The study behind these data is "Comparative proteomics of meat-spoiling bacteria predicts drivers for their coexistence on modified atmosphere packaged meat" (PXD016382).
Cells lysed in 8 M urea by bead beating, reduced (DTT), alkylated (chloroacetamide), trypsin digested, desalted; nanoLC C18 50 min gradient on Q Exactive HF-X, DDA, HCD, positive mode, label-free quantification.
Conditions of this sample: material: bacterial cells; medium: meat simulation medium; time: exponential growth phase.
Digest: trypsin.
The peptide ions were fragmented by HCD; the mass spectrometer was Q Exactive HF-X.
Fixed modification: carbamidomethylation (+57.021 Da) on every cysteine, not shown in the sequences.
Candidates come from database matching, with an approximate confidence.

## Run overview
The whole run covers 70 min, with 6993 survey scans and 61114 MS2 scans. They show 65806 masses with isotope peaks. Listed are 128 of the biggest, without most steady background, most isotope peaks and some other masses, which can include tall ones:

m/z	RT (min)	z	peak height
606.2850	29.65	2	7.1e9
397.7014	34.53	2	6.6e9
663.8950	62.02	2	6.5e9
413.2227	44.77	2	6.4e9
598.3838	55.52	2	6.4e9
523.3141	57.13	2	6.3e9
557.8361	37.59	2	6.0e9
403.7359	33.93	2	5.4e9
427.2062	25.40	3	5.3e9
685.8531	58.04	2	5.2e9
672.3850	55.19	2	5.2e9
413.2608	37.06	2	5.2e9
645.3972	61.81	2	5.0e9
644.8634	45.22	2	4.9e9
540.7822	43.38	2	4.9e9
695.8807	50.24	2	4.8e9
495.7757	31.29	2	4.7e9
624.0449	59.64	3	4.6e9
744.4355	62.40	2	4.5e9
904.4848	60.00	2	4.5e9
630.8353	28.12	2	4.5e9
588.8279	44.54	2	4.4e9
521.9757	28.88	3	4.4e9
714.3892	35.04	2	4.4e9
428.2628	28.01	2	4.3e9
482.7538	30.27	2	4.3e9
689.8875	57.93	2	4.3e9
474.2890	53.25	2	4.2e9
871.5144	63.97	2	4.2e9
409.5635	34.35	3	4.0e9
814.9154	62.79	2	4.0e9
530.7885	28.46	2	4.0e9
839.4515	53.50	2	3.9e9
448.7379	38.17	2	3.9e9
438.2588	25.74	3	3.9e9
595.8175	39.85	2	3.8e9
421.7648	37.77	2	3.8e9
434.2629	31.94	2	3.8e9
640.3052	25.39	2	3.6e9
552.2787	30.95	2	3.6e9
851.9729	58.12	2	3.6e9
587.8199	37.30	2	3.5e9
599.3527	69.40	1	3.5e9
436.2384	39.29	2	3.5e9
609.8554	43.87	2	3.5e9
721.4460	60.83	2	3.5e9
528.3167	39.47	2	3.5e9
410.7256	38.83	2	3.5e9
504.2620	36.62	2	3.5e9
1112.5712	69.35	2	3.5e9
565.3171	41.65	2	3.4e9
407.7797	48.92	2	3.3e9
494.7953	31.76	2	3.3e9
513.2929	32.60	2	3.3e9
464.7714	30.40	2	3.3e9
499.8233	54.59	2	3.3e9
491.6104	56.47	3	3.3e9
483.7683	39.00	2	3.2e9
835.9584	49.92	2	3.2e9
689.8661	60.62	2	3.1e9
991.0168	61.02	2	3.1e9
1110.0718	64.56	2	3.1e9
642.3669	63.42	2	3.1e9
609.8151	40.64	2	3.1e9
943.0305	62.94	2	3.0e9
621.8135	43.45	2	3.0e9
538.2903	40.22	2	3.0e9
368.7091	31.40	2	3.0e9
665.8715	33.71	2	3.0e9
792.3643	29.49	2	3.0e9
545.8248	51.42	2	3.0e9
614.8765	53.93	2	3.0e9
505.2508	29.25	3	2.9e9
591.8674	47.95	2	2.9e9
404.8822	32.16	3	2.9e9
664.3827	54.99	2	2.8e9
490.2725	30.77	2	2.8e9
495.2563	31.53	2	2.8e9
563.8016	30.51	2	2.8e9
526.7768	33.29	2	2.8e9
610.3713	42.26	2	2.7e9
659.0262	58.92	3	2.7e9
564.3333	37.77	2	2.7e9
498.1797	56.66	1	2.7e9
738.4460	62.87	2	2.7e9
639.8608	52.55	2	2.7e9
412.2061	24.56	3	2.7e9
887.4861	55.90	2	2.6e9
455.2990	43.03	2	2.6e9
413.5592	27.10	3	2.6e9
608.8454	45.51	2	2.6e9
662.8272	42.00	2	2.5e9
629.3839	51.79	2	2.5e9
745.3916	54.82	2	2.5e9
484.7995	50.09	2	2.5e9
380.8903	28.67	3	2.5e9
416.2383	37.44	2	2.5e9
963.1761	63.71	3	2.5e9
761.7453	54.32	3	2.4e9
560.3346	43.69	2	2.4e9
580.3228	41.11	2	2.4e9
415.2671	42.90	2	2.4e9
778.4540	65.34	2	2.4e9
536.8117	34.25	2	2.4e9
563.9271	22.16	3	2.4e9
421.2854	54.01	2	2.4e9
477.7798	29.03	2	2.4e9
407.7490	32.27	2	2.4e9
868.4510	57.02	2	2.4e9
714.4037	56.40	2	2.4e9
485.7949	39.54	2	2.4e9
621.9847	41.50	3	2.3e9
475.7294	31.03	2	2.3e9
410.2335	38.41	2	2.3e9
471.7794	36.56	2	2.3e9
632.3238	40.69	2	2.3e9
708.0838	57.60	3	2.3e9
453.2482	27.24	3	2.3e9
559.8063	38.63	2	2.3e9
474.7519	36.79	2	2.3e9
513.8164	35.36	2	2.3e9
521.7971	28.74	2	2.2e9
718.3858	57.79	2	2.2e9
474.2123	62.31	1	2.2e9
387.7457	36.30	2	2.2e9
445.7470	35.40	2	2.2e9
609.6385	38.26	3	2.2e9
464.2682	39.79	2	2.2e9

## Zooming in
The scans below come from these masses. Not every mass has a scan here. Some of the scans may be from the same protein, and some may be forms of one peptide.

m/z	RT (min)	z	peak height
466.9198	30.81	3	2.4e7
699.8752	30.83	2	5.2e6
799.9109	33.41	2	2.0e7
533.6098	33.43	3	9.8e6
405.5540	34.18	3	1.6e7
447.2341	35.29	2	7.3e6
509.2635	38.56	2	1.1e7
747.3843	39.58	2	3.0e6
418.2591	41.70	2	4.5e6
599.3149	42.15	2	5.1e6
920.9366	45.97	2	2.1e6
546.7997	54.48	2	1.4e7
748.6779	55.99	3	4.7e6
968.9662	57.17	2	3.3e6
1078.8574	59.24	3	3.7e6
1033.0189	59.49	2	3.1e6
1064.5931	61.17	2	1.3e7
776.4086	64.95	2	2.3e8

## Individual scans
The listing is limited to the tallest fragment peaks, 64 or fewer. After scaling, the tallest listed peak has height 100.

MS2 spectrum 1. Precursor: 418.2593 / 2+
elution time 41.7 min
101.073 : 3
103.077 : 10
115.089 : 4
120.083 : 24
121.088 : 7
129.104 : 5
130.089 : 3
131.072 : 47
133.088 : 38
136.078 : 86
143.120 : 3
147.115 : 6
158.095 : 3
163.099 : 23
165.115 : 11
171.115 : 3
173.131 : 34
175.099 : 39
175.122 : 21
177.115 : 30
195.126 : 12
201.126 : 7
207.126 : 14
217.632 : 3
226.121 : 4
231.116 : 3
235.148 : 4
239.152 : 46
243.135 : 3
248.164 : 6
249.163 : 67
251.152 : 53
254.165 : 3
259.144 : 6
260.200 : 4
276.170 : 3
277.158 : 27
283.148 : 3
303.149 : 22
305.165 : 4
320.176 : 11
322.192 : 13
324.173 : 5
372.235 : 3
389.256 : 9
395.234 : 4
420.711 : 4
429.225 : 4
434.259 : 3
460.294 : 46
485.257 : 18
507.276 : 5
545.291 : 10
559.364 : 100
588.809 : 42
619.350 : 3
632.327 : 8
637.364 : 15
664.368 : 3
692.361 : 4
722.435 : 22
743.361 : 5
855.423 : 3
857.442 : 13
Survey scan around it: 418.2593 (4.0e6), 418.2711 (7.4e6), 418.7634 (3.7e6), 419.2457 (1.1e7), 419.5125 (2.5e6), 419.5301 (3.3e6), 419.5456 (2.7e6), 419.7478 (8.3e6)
Ranking:
1) LYVALTR [fairly high]
Fragment ions:
- immonium Y, 136.078
- y1-NH3, 158.095
- y1, 175.122
- a2, 249.163
- y2, 276.170
- b2, 277.158
- y3, 389.256
- y4, 460.294
- y5, 559.364
- y6, 722.435

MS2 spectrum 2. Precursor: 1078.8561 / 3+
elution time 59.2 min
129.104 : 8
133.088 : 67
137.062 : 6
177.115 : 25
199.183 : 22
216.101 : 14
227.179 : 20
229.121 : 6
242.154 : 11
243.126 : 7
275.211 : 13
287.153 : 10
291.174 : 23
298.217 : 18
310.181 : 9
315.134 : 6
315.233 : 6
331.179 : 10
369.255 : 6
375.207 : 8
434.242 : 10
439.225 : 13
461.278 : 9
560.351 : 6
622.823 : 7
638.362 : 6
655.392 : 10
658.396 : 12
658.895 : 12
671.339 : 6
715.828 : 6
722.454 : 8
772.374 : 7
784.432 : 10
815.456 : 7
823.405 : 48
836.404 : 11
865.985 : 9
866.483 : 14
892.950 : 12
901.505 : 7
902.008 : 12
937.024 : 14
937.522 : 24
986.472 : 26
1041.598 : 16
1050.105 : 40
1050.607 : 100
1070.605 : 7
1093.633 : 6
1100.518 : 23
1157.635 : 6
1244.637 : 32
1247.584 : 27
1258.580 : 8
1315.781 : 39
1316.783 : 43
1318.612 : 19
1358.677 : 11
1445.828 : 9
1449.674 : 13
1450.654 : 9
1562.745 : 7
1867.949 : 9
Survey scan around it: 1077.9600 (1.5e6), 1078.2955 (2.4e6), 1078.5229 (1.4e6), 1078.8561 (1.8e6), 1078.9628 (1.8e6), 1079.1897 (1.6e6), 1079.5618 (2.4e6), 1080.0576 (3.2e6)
Ranking:
1) SQEGDEDQKLQTAIQLMAFNYPYESATR via the M+1 peak [fairly high]
Fragment ions:
- b2, 216.101
- int QEG, 315.134
- y4, 434.242
- b13²⁺, 715.828
- b14²⁺, 772.374
- y7, 823.405
- b15²⁺, 836.404
- b16²⁺, 892.950
- y8, 986.472
- y9, 1100.518
- y10, 1247.584
- b11, 1258.580
- y11, 1318.612
- y12, 1449.674
- y13, 1562.745

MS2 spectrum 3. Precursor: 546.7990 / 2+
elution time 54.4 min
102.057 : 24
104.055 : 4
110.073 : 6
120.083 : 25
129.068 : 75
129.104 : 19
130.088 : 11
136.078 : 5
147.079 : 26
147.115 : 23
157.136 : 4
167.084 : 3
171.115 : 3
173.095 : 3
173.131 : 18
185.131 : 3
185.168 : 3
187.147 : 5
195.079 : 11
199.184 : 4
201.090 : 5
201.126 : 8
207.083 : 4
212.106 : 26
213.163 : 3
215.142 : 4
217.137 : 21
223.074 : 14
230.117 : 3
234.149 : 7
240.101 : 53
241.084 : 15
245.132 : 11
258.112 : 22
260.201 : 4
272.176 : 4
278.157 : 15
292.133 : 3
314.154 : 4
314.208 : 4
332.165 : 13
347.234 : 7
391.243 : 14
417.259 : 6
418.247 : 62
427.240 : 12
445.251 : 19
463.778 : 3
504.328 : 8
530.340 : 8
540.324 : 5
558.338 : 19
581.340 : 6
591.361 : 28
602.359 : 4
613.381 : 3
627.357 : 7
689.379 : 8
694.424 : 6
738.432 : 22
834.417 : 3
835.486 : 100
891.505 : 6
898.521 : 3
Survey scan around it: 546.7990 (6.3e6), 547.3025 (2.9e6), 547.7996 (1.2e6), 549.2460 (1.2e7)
Ranking:
1) EQPFSLLMK [high]
Fragment ions:
- a1, 102.057
- immonium M, 104.055
- immonium F, 120.083
- y1-H2O, 129.104
- y1-NH3, 130.088
- y1, 147.115
- int SL-CO, 173.131
- int SL, 201.126
- int PF-CO, 217.137
- a2, 230.117
- b2-H2O, 240.101
- b2-NH3, 241.084
- int PF, 245.132
- b2, 258.112
- y2, 278.157
- int PFS-H2O, 314.154
- int PFS, 332.165
- y3, 391.243
- y7²⁺, 418.247
- int PFSL, 445.251
- y4, 504.328
- int PFSLL, 558.338
- y5, 591.361
- int PFSLLM, 689.379
- y6, 738.432
- y7, 835.486

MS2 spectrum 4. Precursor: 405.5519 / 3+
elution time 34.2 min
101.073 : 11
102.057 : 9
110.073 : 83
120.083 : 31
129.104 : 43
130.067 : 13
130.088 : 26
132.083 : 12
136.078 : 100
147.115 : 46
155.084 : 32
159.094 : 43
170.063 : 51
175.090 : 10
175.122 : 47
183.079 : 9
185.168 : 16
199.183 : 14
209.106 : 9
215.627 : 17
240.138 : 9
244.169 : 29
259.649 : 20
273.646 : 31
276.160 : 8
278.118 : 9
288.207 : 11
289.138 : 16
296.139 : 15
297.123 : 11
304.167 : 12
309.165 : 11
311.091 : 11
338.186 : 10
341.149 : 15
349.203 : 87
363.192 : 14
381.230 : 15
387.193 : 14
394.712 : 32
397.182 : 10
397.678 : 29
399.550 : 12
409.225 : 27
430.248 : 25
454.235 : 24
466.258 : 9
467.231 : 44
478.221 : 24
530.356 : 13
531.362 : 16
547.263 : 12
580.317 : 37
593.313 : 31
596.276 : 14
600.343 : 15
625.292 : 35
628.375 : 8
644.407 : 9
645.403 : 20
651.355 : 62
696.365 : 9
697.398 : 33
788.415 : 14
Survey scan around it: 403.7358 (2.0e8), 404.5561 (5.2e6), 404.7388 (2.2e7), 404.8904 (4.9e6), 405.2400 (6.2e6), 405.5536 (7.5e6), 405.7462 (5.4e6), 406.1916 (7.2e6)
Ranking:
1) QANLHALYER [high]
Fragment ions:
- a1, 101.073
- immonium E, 102.057
- immonium H, 110.073
- immonium Y, 136.078
- y1, 175.122
- b2-NH3, 183.079
- b5-H2O²⁺, 273.646
- b3-H2O, 296.139
- b3-NH3, 297.123
- y2, 304.167
- b6-H2O²⁺, 309.165
- y6²⁺, 394.712
- precursor-H2O³⁺, 399.550
- b4-H2O, 409.225
- y3, 467.231
- y4, 580.317
- y5, 651.355
- y6, 788.415

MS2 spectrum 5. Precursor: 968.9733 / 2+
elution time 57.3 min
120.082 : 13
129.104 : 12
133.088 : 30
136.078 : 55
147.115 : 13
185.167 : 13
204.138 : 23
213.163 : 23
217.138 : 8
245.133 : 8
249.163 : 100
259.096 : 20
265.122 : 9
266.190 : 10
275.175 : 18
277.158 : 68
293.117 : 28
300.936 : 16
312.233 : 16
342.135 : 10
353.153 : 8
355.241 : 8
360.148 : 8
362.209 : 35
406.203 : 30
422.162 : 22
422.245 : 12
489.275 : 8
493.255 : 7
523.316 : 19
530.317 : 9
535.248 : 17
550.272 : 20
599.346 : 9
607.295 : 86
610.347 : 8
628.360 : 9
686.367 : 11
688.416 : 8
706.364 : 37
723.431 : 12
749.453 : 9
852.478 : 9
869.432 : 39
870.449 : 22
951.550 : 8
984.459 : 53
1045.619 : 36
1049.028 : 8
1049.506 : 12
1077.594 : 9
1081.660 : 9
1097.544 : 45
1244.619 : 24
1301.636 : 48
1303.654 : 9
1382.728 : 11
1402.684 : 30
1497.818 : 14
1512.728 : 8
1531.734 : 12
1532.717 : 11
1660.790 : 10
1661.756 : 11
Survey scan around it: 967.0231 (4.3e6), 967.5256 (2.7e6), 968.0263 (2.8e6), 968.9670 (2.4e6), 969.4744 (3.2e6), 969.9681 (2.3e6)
Ranking:
1) IYEETGFLDYVGGMSAGK [fairly high]
Fragment ions:
- immonium F, 120.082
- y1-H2O, 129.104
- immonium Y, 136.078
- y1, 147.115
- y2, 204.138
- a2, 249.163
- int EE, 259.096
- int YE-CO, 265.122
- y3, 275.175
- b2, 277.158
- int YE, 293.117
- int EET-H2O, 342.135
- int EET, 360.148
- y4, 362.209
- b3, 406.203
- int YEE, 422.162
- y5, 493.255
- b4, 535.248
- y6, 550.272
- y7, 607.295
- y8, 706.364
- y9, 869.432
- y10, 984.459
- y11, 1097.544
- y12, 1244.619
- y13, 1301.636
- y14, 1402.684
- y15, 1531.734
- y16, 1660.790

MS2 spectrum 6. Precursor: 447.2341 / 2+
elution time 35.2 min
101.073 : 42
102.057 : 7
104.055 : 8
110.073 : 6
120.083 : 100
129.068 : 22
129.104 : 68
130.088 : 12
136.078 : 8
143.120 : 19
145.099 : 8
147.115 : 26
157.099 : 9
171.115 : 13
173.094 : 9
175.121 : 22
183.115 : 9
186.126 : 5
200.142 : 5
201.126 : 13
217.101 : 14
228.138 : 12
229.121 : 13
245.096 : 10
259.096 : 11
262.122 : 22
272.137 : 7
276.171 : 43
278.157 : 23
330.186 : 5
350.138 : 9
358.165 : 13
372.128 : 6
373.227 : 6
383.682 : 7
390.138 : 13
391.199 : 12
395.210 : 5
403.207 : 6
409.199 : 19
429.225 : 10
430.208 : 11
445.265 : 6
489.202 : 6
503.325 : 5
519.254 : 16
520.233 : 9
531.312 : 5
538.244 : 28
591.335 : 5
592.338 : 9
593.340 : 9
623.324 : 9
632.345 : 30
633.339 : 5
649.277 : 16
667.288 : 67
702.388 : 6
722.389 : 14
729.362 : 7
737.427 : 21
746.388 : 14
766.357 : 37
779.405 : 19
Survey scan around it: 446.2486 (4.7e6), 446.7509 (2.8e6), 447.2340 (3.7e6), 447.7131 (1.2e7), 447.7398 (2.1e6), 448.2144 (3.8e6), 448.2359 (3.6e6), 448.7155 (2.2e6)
Ranking:
1) FNLQDTR [high]
Fragment ions:
- immonium Q, 101.073
- immonium F, 120.083
- y1, 175.121
- b2-NH3, 245.096
- b2, 262.122
- y2, 276.171
- y3, 391.199
- y4, 519.254
- y5, 632.345
- y6-NH3, 729.362
- y6, 746.388
Another precursor seems to contribute: GAVEEMMK (2+, m/z 447.71): b2 129.068, y1 147.115, b3 228.138, y2 278.157, y3 409.199, y4 538.244, y5 667.288, y6 766.357

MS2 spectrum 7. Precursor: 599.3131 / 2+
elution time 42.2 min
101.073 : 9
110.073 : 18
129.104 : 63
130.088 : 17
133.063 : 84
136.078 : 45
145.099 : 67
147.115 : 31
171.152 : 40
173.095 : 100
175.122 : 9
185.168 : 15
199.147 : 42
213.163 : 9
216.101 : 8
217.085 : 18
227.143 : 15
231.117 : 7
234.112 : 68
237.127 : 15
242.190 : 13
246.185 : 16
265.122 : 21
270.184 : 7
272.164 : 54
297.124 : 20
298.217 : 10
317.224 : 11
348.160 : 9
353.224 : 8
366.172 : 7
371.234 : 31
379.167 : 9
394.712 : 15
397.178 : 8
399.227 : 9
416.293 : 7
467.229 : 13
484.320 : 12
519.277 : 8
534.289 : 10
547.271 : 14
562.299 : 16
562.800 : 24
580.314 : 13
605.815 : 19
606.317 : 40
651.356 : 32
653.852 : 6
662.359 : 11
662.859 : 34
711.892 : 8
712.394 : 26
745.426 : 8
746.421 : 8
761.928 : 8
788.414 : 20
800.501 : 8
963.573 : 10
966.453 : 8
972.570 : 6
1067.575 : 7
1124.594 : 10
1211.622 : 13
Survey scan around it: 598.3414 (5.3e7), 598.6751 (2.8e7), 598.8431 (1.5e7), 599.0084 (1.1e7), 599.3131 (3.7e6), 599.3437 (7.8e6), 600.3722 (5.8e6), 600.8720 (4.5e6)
Compared with scan 4, the neutral mass is about 17.02 Da lighter. Shared peaks include scan 4's y1, y3, y4, y5, y6 and y6²⁺.
Ranking:
1) (pyro)-QANLHALYER [high]
Fragment ions:
- immonium Q, 101.073
- immonium H, 110.073
- immonium Y, 136.078
- y1, 175.122
- b3, 297.124
- y6²⁺, 394.712
- y3, 467.229
- a5, 519.277
- b5, 547.271
- y4, 580.314
- y5, 651.356
- y6, 788.414

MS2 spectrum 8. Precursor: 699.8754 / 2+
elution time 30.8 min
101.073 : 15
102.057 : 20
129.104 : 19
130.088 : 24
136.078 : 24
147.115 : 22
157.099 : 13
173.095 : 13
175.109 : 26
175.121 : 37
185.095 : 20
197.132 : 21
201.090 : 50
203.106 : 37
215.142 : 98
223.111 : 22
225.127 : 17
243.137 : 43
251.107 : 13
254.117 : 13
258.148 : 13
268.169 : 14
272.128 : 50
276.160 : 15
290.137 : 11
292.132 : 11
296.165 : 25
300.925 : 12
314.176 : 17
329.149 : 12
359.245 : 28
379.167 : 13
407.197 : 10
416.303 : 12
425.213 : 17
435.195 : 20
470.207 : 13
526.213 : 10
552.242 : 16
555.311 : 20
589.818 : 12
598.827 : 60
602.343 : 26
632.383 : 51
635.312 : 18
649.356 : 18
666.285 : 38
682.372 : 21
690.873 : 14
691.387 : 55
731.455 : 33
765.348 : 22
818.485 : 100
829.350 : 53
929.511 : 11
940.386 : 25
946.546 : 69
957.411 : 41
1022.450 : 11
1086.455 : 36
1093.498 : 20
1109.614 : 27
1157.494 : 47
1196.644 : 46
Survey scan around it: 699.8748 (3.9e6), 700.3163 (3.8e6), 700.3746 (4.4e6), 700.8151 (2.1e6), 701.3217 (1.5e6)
Ranking:
1) TTSYQSVSEIKR [high]
Fragment ions:
- immonium Q, 101.073
- immonium E, 102.057
- immonium Y, 136.078
- a2, 175.109
- y1, 175.121
- b2-H2O, 185.095
- b2, 203.106
- b3-H2O, 272.128
- b3, 290.137
- int SYQ, 379.167
- y3, 416.303
- b4-H2O, 435.195
- y9²⁺, 555.311
- y10-H2O²⁺, 589.818
- y10²⁺, 598.827
- y5, 632.383
- y11²⁺, 649.356
- precursor-H2O²⁺, 690.873
- y6, 731.455
- y7, 818.485
- y8-NH3, 929.511
- y8, 946.546
- y9, 1109.614
- y10, 1196.644
Another precursor seems to contribute: ELAEQYNM(ox)EEK (2+, m/z 700.32): y1 147.115, b2 243.137, y2 276.160, b3 314.176, y4 552.242, y5 666.285, y6 829.350, y7 957.411, y8 1086.455, y9 1157.494

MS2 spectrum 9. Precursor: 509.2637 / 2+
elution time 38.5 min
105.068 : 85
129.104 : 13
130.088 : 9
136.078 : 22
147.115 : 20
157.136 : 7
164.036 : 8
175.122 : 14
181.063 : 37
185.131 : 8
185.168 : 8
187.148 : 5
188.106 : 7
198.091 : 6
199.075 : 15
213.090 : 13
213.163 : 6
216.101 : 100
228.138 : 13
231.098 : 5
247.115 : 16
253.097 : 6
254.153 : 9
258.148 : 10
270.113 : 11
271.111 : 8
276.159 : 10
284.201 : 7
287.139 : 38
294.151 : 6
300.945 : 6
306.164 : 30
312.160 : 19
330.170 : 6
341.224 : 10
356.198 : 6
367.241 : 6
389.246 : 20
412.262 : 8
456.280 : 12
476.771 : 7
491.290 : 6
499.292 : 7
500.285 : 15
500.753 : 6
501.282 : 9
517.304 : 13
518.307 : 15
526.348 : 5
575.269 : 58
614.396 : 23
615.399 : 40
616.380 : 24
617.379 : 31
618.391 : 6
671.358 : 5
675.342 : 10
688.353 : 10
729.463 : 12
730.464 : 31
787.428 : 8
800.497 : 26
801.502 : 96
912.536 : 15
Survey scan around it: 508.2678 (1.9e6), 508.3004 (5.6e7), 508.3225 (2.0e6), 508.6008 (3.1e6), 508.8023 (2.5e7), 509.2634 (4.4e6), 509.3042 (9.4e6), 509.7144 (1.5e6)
Ranking:
1) ETVLPGDMR [fairly high]
Fragment ions:
- y1, 175.122
- b2-H2O, 213.090
- b2, 231.098
- y2, 306.164
- b3-H2O, 312.160
- b3, 330.170
- precursor-NH3²⁺, 500.753
- y5, 575.269
- y6, 688.353
- y7, 787.428

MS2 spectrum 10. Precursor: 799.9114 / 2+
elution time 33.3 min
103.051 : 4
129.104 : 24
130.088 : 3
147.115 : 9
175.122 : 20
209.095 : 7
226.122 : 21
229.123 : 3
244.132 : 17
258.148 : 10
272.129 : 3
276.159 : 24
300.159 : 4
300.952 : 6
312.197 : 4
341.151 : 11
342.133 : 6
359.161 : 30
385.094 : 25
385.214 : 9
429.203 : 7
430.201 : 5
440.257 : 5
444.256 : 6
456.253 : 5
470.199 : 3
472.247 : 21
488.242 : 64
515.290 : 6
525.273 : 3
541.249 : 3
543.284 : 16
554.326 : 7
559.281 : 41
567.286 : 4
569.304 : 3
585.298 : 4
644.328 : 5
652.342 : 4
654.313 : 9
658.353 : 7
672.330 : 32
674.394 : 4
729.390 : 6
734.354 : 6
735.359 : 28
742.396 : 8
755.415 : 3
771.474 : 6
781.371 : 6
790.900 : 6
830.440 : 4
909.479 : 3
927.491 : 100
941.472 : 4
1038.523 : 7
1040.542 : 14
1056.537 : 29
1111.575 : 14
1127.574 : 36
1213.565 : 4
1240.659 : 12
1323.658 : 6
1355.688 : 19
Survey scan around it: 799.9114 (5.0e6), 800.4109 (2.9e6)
Ranking:
1) DKDLAEPTAVAPDEK [high]
Fragment ions:
- y1-H2O, 129.104
- y1-NH3, 130.088
- y1, 147.115
- b2-H2O, 226.122
- int DL, 229.123
- b2, 244.132
- y2-H2O, 258.148
- y2, 276.159
- int DLA, 300.159
- b3-H2O, 341.151
- b3-NH3, 342.133
- b3, 359.161
- int DLAE, 429.203
- int PTAVA, 440.257
- b4, 472.247
- y4, 488.242
- a5, 515.290
- b5-H2O, 525.273
- b5, 543.284
- y5, 559.281
- b6-H2O, 654.313
- y6, 658.353
- b6, 672.330
- y7, 729.390
- y14²⁺, 742.396
- precursor-H2O²⁺, 790.900
- y8, 830.440
- y9-H2O, 909.479
- y9, 927.491
- b9, 941.472
- y10-H2O, 1038.523
- b10, 1040.542
- y10, 1056.537
- b11, 1111.575
- y11, 1127.574
- y12, 1240.659
- b13, 1323.658
- y13, 1355.688

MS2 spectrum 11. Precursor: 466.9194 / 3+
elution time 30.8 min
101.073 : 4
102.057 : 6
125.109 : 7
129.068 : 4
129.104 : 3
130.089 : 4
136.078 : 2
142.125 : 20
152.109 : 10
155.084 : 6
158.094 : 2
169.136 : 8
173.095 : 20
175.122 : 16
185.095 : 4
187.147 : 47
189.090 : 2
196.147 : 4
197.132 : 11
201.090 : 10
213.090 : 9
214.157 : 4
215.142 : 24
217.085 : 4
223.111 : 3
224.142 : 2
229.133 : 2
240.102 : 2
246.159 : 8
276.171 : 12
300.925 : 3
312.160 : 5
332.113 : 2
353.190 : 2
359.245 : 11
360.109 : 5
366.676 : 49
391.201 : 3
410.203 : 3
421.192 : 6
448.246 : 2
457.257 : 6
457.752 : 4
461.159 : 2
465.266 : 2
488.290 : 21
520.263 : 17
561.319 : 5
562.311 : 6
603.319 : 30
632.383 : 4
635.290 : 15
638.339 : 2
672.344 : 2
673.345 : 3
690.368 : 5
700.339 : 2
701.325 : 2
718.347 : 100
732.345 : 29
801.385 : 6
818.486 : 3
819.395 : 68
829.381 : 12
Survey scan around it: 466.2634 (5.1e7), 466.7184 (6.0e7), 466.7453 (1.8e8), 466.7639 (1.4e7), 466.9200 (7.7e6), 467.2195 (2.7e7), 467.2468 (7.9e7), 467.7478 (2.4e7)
Ranking:
1) TTSYQSVSEIKR [fairly high]
Fragment ions:
- immonium Y, 136.078
- y2²⁺, 152.109
- y1-NH3, 158.094
- b2-H2O, 185.095
- y5, 632.383
- y7, 818.486

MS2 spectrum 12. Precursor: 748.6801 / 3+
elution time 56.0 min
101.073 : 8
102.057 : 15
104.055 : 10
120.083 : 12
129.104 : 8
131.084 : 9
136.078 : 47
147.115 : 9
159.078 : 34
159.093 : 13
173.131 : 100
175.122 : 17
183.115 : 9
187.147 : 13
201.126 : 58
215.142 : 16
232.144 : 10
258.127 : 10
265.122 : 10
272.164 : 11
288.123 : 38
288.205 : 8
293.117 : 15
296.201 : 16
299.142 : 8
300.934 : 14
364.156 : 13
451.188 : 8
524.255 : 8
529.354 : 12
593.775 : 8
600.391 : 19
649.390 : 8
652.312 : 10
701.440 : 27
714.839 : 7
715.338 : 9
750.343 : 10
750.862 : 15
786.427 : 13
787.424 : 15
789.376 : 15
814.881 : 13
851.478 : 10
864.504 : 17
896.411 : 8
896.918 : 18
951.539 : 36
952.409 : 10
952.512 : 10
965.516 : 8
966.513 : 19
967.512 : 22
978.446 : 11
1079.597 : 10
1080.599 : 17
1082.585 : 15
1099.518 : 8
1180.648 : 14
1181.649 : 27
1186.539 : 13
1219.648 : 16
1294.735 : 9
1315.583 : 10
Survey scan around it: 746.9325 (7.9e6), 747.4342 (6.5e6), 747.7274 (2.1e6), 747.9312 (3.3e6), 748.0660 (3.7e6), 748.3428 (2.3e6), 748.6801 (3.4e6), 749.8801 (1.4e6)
Ranking:
1) TGEYYEALESFYHQYEGR via the M+2 peak [high]
Fragment ions:
- immonium Q, 101.073
- immonium E, 102.057
- immonium F, 120.083
- a2, 131.084
- immonium Y, 136.078
- b2, 159.078
- y1, 175.122
- y2, 232.144
- b3, 288.123
- int YEA, 364.156
- b4, 451.188
- y4, 524.255
- y9²⁺, 593.775
- y5, 652.312
- y11²⁺, 714.839
- y11²⁺+i, 715.338
- y6, 789.376
- y13²⁺, 814.881
- y14²⁺, 896.411
- y14²⁺+i, 896.918
- y8, 1099.518
- y9, 1186.539
- y10, 1315.583

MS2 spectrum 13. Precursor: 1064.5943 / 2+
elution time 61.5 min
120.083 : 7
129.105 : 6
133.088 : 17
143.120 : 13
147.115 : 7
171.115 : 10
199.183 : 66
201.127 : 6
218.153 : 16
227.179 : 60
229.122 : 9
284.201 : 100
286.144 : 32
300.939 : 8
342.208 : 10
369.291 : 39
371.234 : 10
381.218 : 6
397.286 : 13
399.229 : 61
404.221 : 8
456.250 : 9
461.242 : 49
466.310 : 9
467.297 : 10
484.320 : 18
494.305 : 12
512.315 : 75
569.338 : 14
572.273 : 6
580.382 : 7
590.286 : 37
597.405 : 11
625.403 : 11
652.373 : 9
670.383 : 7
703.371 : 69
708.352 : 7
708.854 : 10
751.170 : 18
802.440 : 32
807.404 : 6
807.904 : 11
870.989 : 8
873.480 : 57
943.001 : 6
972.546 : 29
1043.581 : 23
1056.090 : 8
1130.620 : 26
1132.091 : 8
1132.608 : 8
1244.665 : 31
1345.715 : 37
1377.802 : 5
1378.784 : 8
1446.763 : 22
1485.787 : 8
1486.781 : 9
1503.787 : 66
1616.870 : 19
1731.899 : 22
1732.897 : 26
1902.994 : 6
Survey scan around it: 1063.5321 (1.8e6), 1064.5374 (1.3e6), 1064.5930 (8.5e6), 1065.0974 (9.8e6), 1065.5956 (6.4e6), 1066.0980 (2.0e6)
Ranking:
1) IIGIDLGTTNSAVAVLEGGEAK [high]
Fragment ions:
- y1-H2O, 129.105
- int IG-CO, 143.120
- y1, 147.115
- int IG, 171.115
- a2, 199.183
- y2-NH3, 201.127
- y2, 218.153
- b2, 227.179
- int ID, 229.122
- b3, 284.201
- int GID, 286.144
- int IDL, 342.208
- a4, 369.291
- b4, 397.286
- int IGID, 399.229
- y4, 404.221
- y5, 461.242
- a5, 484.320
- b5-H2O, 494.305
- b5, 512.315
- y6-H2O, 572.273
- y6, 590.286
- a6, 597.405
- b6, 625.403
- y7, 703.371
- y8, 802.440
- y9, 873.480
- y20-NH3²⁺, 943.001
- y10, 972.546
- y11, 1043.581
- y12, 1130.620
- y13, 1244.665
- y14, 1345.715
- y15, 1446.763
- y16-H2O, 1485.787
- y16-H2O+i, 1486.781
- y16, 1503.787
- y17, 1616.870
- y18, 1731.899
- y18+i, 1732.897

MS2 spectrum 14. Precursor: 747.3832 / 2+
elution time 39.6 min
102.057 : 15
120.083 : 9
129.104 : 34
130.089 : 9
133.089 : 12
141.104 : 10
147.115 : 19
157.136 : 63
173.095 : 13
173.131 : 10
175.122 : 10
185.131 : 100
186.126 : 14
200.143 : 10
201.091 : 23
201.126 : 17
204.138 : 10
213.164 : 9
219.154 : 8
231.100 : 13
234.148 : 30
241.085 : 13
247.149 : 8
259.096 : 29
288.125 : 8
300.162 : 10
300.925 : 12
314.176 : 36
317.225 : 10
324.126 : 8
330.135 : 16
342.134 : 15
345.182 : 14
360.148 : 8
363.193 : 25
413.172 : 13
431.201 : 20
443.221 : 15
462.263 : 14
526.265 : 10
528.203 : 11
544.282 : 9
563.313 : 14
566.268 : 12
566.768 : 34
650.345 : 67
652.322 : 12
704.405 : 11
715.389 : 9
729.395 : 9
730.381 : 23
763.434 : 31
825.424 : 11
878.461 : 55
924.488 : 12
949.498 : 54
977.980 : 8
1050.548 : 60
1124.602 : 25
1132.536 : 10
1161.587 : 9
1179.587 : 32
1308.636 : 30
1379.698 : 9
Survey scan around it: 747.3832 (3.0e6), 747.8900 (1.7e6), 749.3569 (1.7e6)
Ranking:
1) LAEETADISTVESK via the M+1 peak [fairly high]
Fragment ions:
- immonium E, 102.057
- y1-H2O, 129.104
- y1-NH3, 130.089
- y1, 147.115
- a2, 157.136
- int TA, 173.095
- int IS-CO, 173.131
- b2, 185.131
- int AE, 201.091
- int IS, 201.126
- int ET, 231.100
- y2, 234.148
- int EE-H2O, 241.085
- int EE, 259.096
- int TAD, 288.125
- int ADI, 300.162
- b3, 314.176
- int AEE, 330.135
- int EET-H2O, 342.134
- y3-H2O, 345.182
- int EET, 360.148
- y3, 363.193
- b4, 443.221
- y4, 462.263
- y5, 563.313
- y6, 650.345
- y7, 763.434
- y8, 878.461
- y9, 949.498
- y10, 1050.548
- y11-H2O, 1161.587
- y11, 1179.587
- y12, 1308.636

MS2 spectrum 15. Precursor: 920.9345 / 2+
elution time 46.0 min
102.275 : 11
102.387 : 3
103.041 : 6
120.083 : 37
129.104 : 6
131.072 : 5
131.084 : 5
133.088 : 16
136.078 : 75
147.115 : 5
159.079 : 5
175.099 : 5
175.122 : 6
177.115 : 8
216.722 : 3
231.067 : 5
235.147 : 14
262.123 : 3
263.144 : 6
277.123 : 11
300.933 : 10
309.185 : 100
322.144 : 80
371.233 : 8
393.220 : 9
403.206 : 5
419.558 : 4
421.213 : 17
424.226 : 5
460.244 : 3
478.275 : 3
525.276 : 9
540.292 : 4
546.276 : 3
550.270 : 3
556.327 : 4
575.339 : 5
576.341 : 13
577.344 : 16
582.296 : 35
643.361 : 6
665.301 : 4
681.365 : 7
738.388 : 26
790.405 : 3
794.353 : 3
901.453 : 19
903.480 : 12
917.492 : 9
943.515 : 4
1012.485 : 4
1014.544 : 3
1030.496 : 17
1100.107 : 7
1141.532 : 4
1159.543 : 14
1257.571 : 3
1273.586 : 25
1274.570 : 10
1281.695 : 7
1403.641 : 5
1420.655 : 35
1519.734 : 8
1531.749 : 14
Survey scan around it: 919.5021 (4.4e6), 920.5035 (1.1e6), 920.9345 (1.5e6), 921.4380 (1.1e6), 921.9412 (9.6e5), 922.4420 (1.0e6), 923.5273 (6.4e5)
Ranking:
1) SAYVFNEEYGVGTNYK [high]
Fragment ions:
- immonium F, 120.083
- y1-H2O, 129.104
- a2, 131.084
- immonium Y, 136.078
- y1, 147.115
- b2, 159.079
- int YV-CO, 235.147
- int FN, 262.123
- int YV, 263.144
- b3, 322.144
- a4, 393.220
- b4-H2O, 403.206
- b4, 421.213
- y3, 424.226
- y4, 525.276
- b5-H2O, 550.270
- y5, 582.296
- b6-NH3, 665.301
- y6, 681.365
- y7, 738.388
- b7-NH3, 794.353
- y8, 901.453
- y9-H2O, 1012.485
- y9, 1030.496
- y10-H2O, 1141.532
- y10, 1159.543
- y11, 1273.586
- y12-NH3, 1403.641
- y12, 1420.655
- y13, 1519.734

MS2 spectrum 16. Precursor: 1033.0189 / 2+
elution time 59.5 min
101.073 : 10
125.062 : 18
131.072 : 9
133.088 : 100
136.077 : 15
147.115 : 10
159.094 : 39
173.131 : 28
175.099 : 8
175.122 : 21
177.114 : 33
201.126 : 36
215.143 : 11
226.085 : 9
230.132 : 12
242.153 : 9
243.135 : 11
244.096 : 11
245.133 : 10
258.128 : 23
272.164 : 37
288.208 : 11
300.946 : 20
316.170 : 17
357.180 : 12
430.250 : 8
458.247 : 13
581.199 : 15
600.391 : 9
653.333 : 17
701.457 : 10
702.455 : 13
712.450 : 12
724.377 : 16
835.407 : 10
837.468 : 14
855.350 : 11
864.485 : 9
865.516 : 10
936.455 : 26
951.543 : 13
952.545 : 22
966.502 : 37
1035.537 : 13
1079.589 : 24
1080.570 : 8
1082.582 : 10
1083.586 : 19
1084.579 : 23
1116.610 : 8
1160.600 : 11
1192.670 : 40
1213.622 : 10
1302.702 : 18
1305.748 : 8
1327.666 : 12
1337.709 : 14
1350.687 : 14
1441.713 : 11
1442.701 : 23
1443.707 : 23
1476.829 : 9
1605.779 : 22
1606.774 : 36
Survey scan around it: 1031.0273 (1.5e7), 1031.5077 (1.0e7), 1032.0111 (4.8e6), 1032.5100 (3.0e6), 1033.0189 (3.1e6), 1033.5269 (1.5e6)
Ranking:
1) ENESEGNILIELANQTYK [fairly high]
Fragment ions:
- immonium Q, 101.073
- immonium Y, 136.077
- y1, 147.115
- b2-H2O, 226.085
- b2, 244.096
- y5, 653.333
- y6, 724.377
- y7, 837.468
- b8-H2O, 855.350
- y8, 966.502
- y9, 1079.589
- y10, 1192.670
- y11, 1305.748
- y13, 1476.829

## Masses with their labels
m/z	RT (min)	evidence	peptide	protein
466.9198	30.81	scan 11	TTSYQSVSEIKR	addA
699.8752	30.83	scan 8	TTSYQSVSEIKR	addA
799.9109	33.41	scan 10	DKDLAEPTAVAPDEK	addA
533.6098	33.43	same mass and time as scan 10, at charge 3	DKDLAEPTAVAPDEK	addA
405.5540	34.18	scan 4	QANLHALYER	addA
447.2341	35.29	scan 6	FNLQDTR	addA
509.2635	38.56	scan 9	ETVLPGDMR	addA
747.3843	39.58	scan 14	LAEETADISTVESK via the M+1 peak	infC
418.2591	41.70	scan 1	LYVALTR	addA
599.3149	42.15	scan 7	(pyro)-QANLHALYER	addA
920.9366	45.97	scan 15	SAYVFNEEYGVGTNYK	addA
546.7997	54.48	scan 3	EQPFSLLMK	addA
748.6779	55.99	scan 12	TGEYYEALESFYHQYEGR via the M+2 peak	addA
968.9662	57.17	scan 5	IYEETGFLDYVGGMSAGK	addA
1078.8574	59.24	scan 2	SQEGDEDQKLQTAIQLMAFNYPYESATR via the M+1 peak	addA
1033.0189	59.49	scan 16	ENESEGNILIELANQTYK	addA
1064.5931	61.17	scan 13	IIGIDLGTTNSAVAVLEGGEAK	dnaK
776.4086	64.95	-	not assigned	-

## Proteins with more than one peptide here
- Scans 1, 2, 3, 4, 5, 6, 7, 8, 9, 10, 11, 12, 15 and 16: 12 peptides of ATP-dependent helicase/nuclease subunit A (addA, A0A7Z8G4J8). These scans cover residues 683-700, 740-757, 760-769, 795-809, 836-858, 890-896, 925-933, 992-1049 and 1163-1171 of its 1264 residues.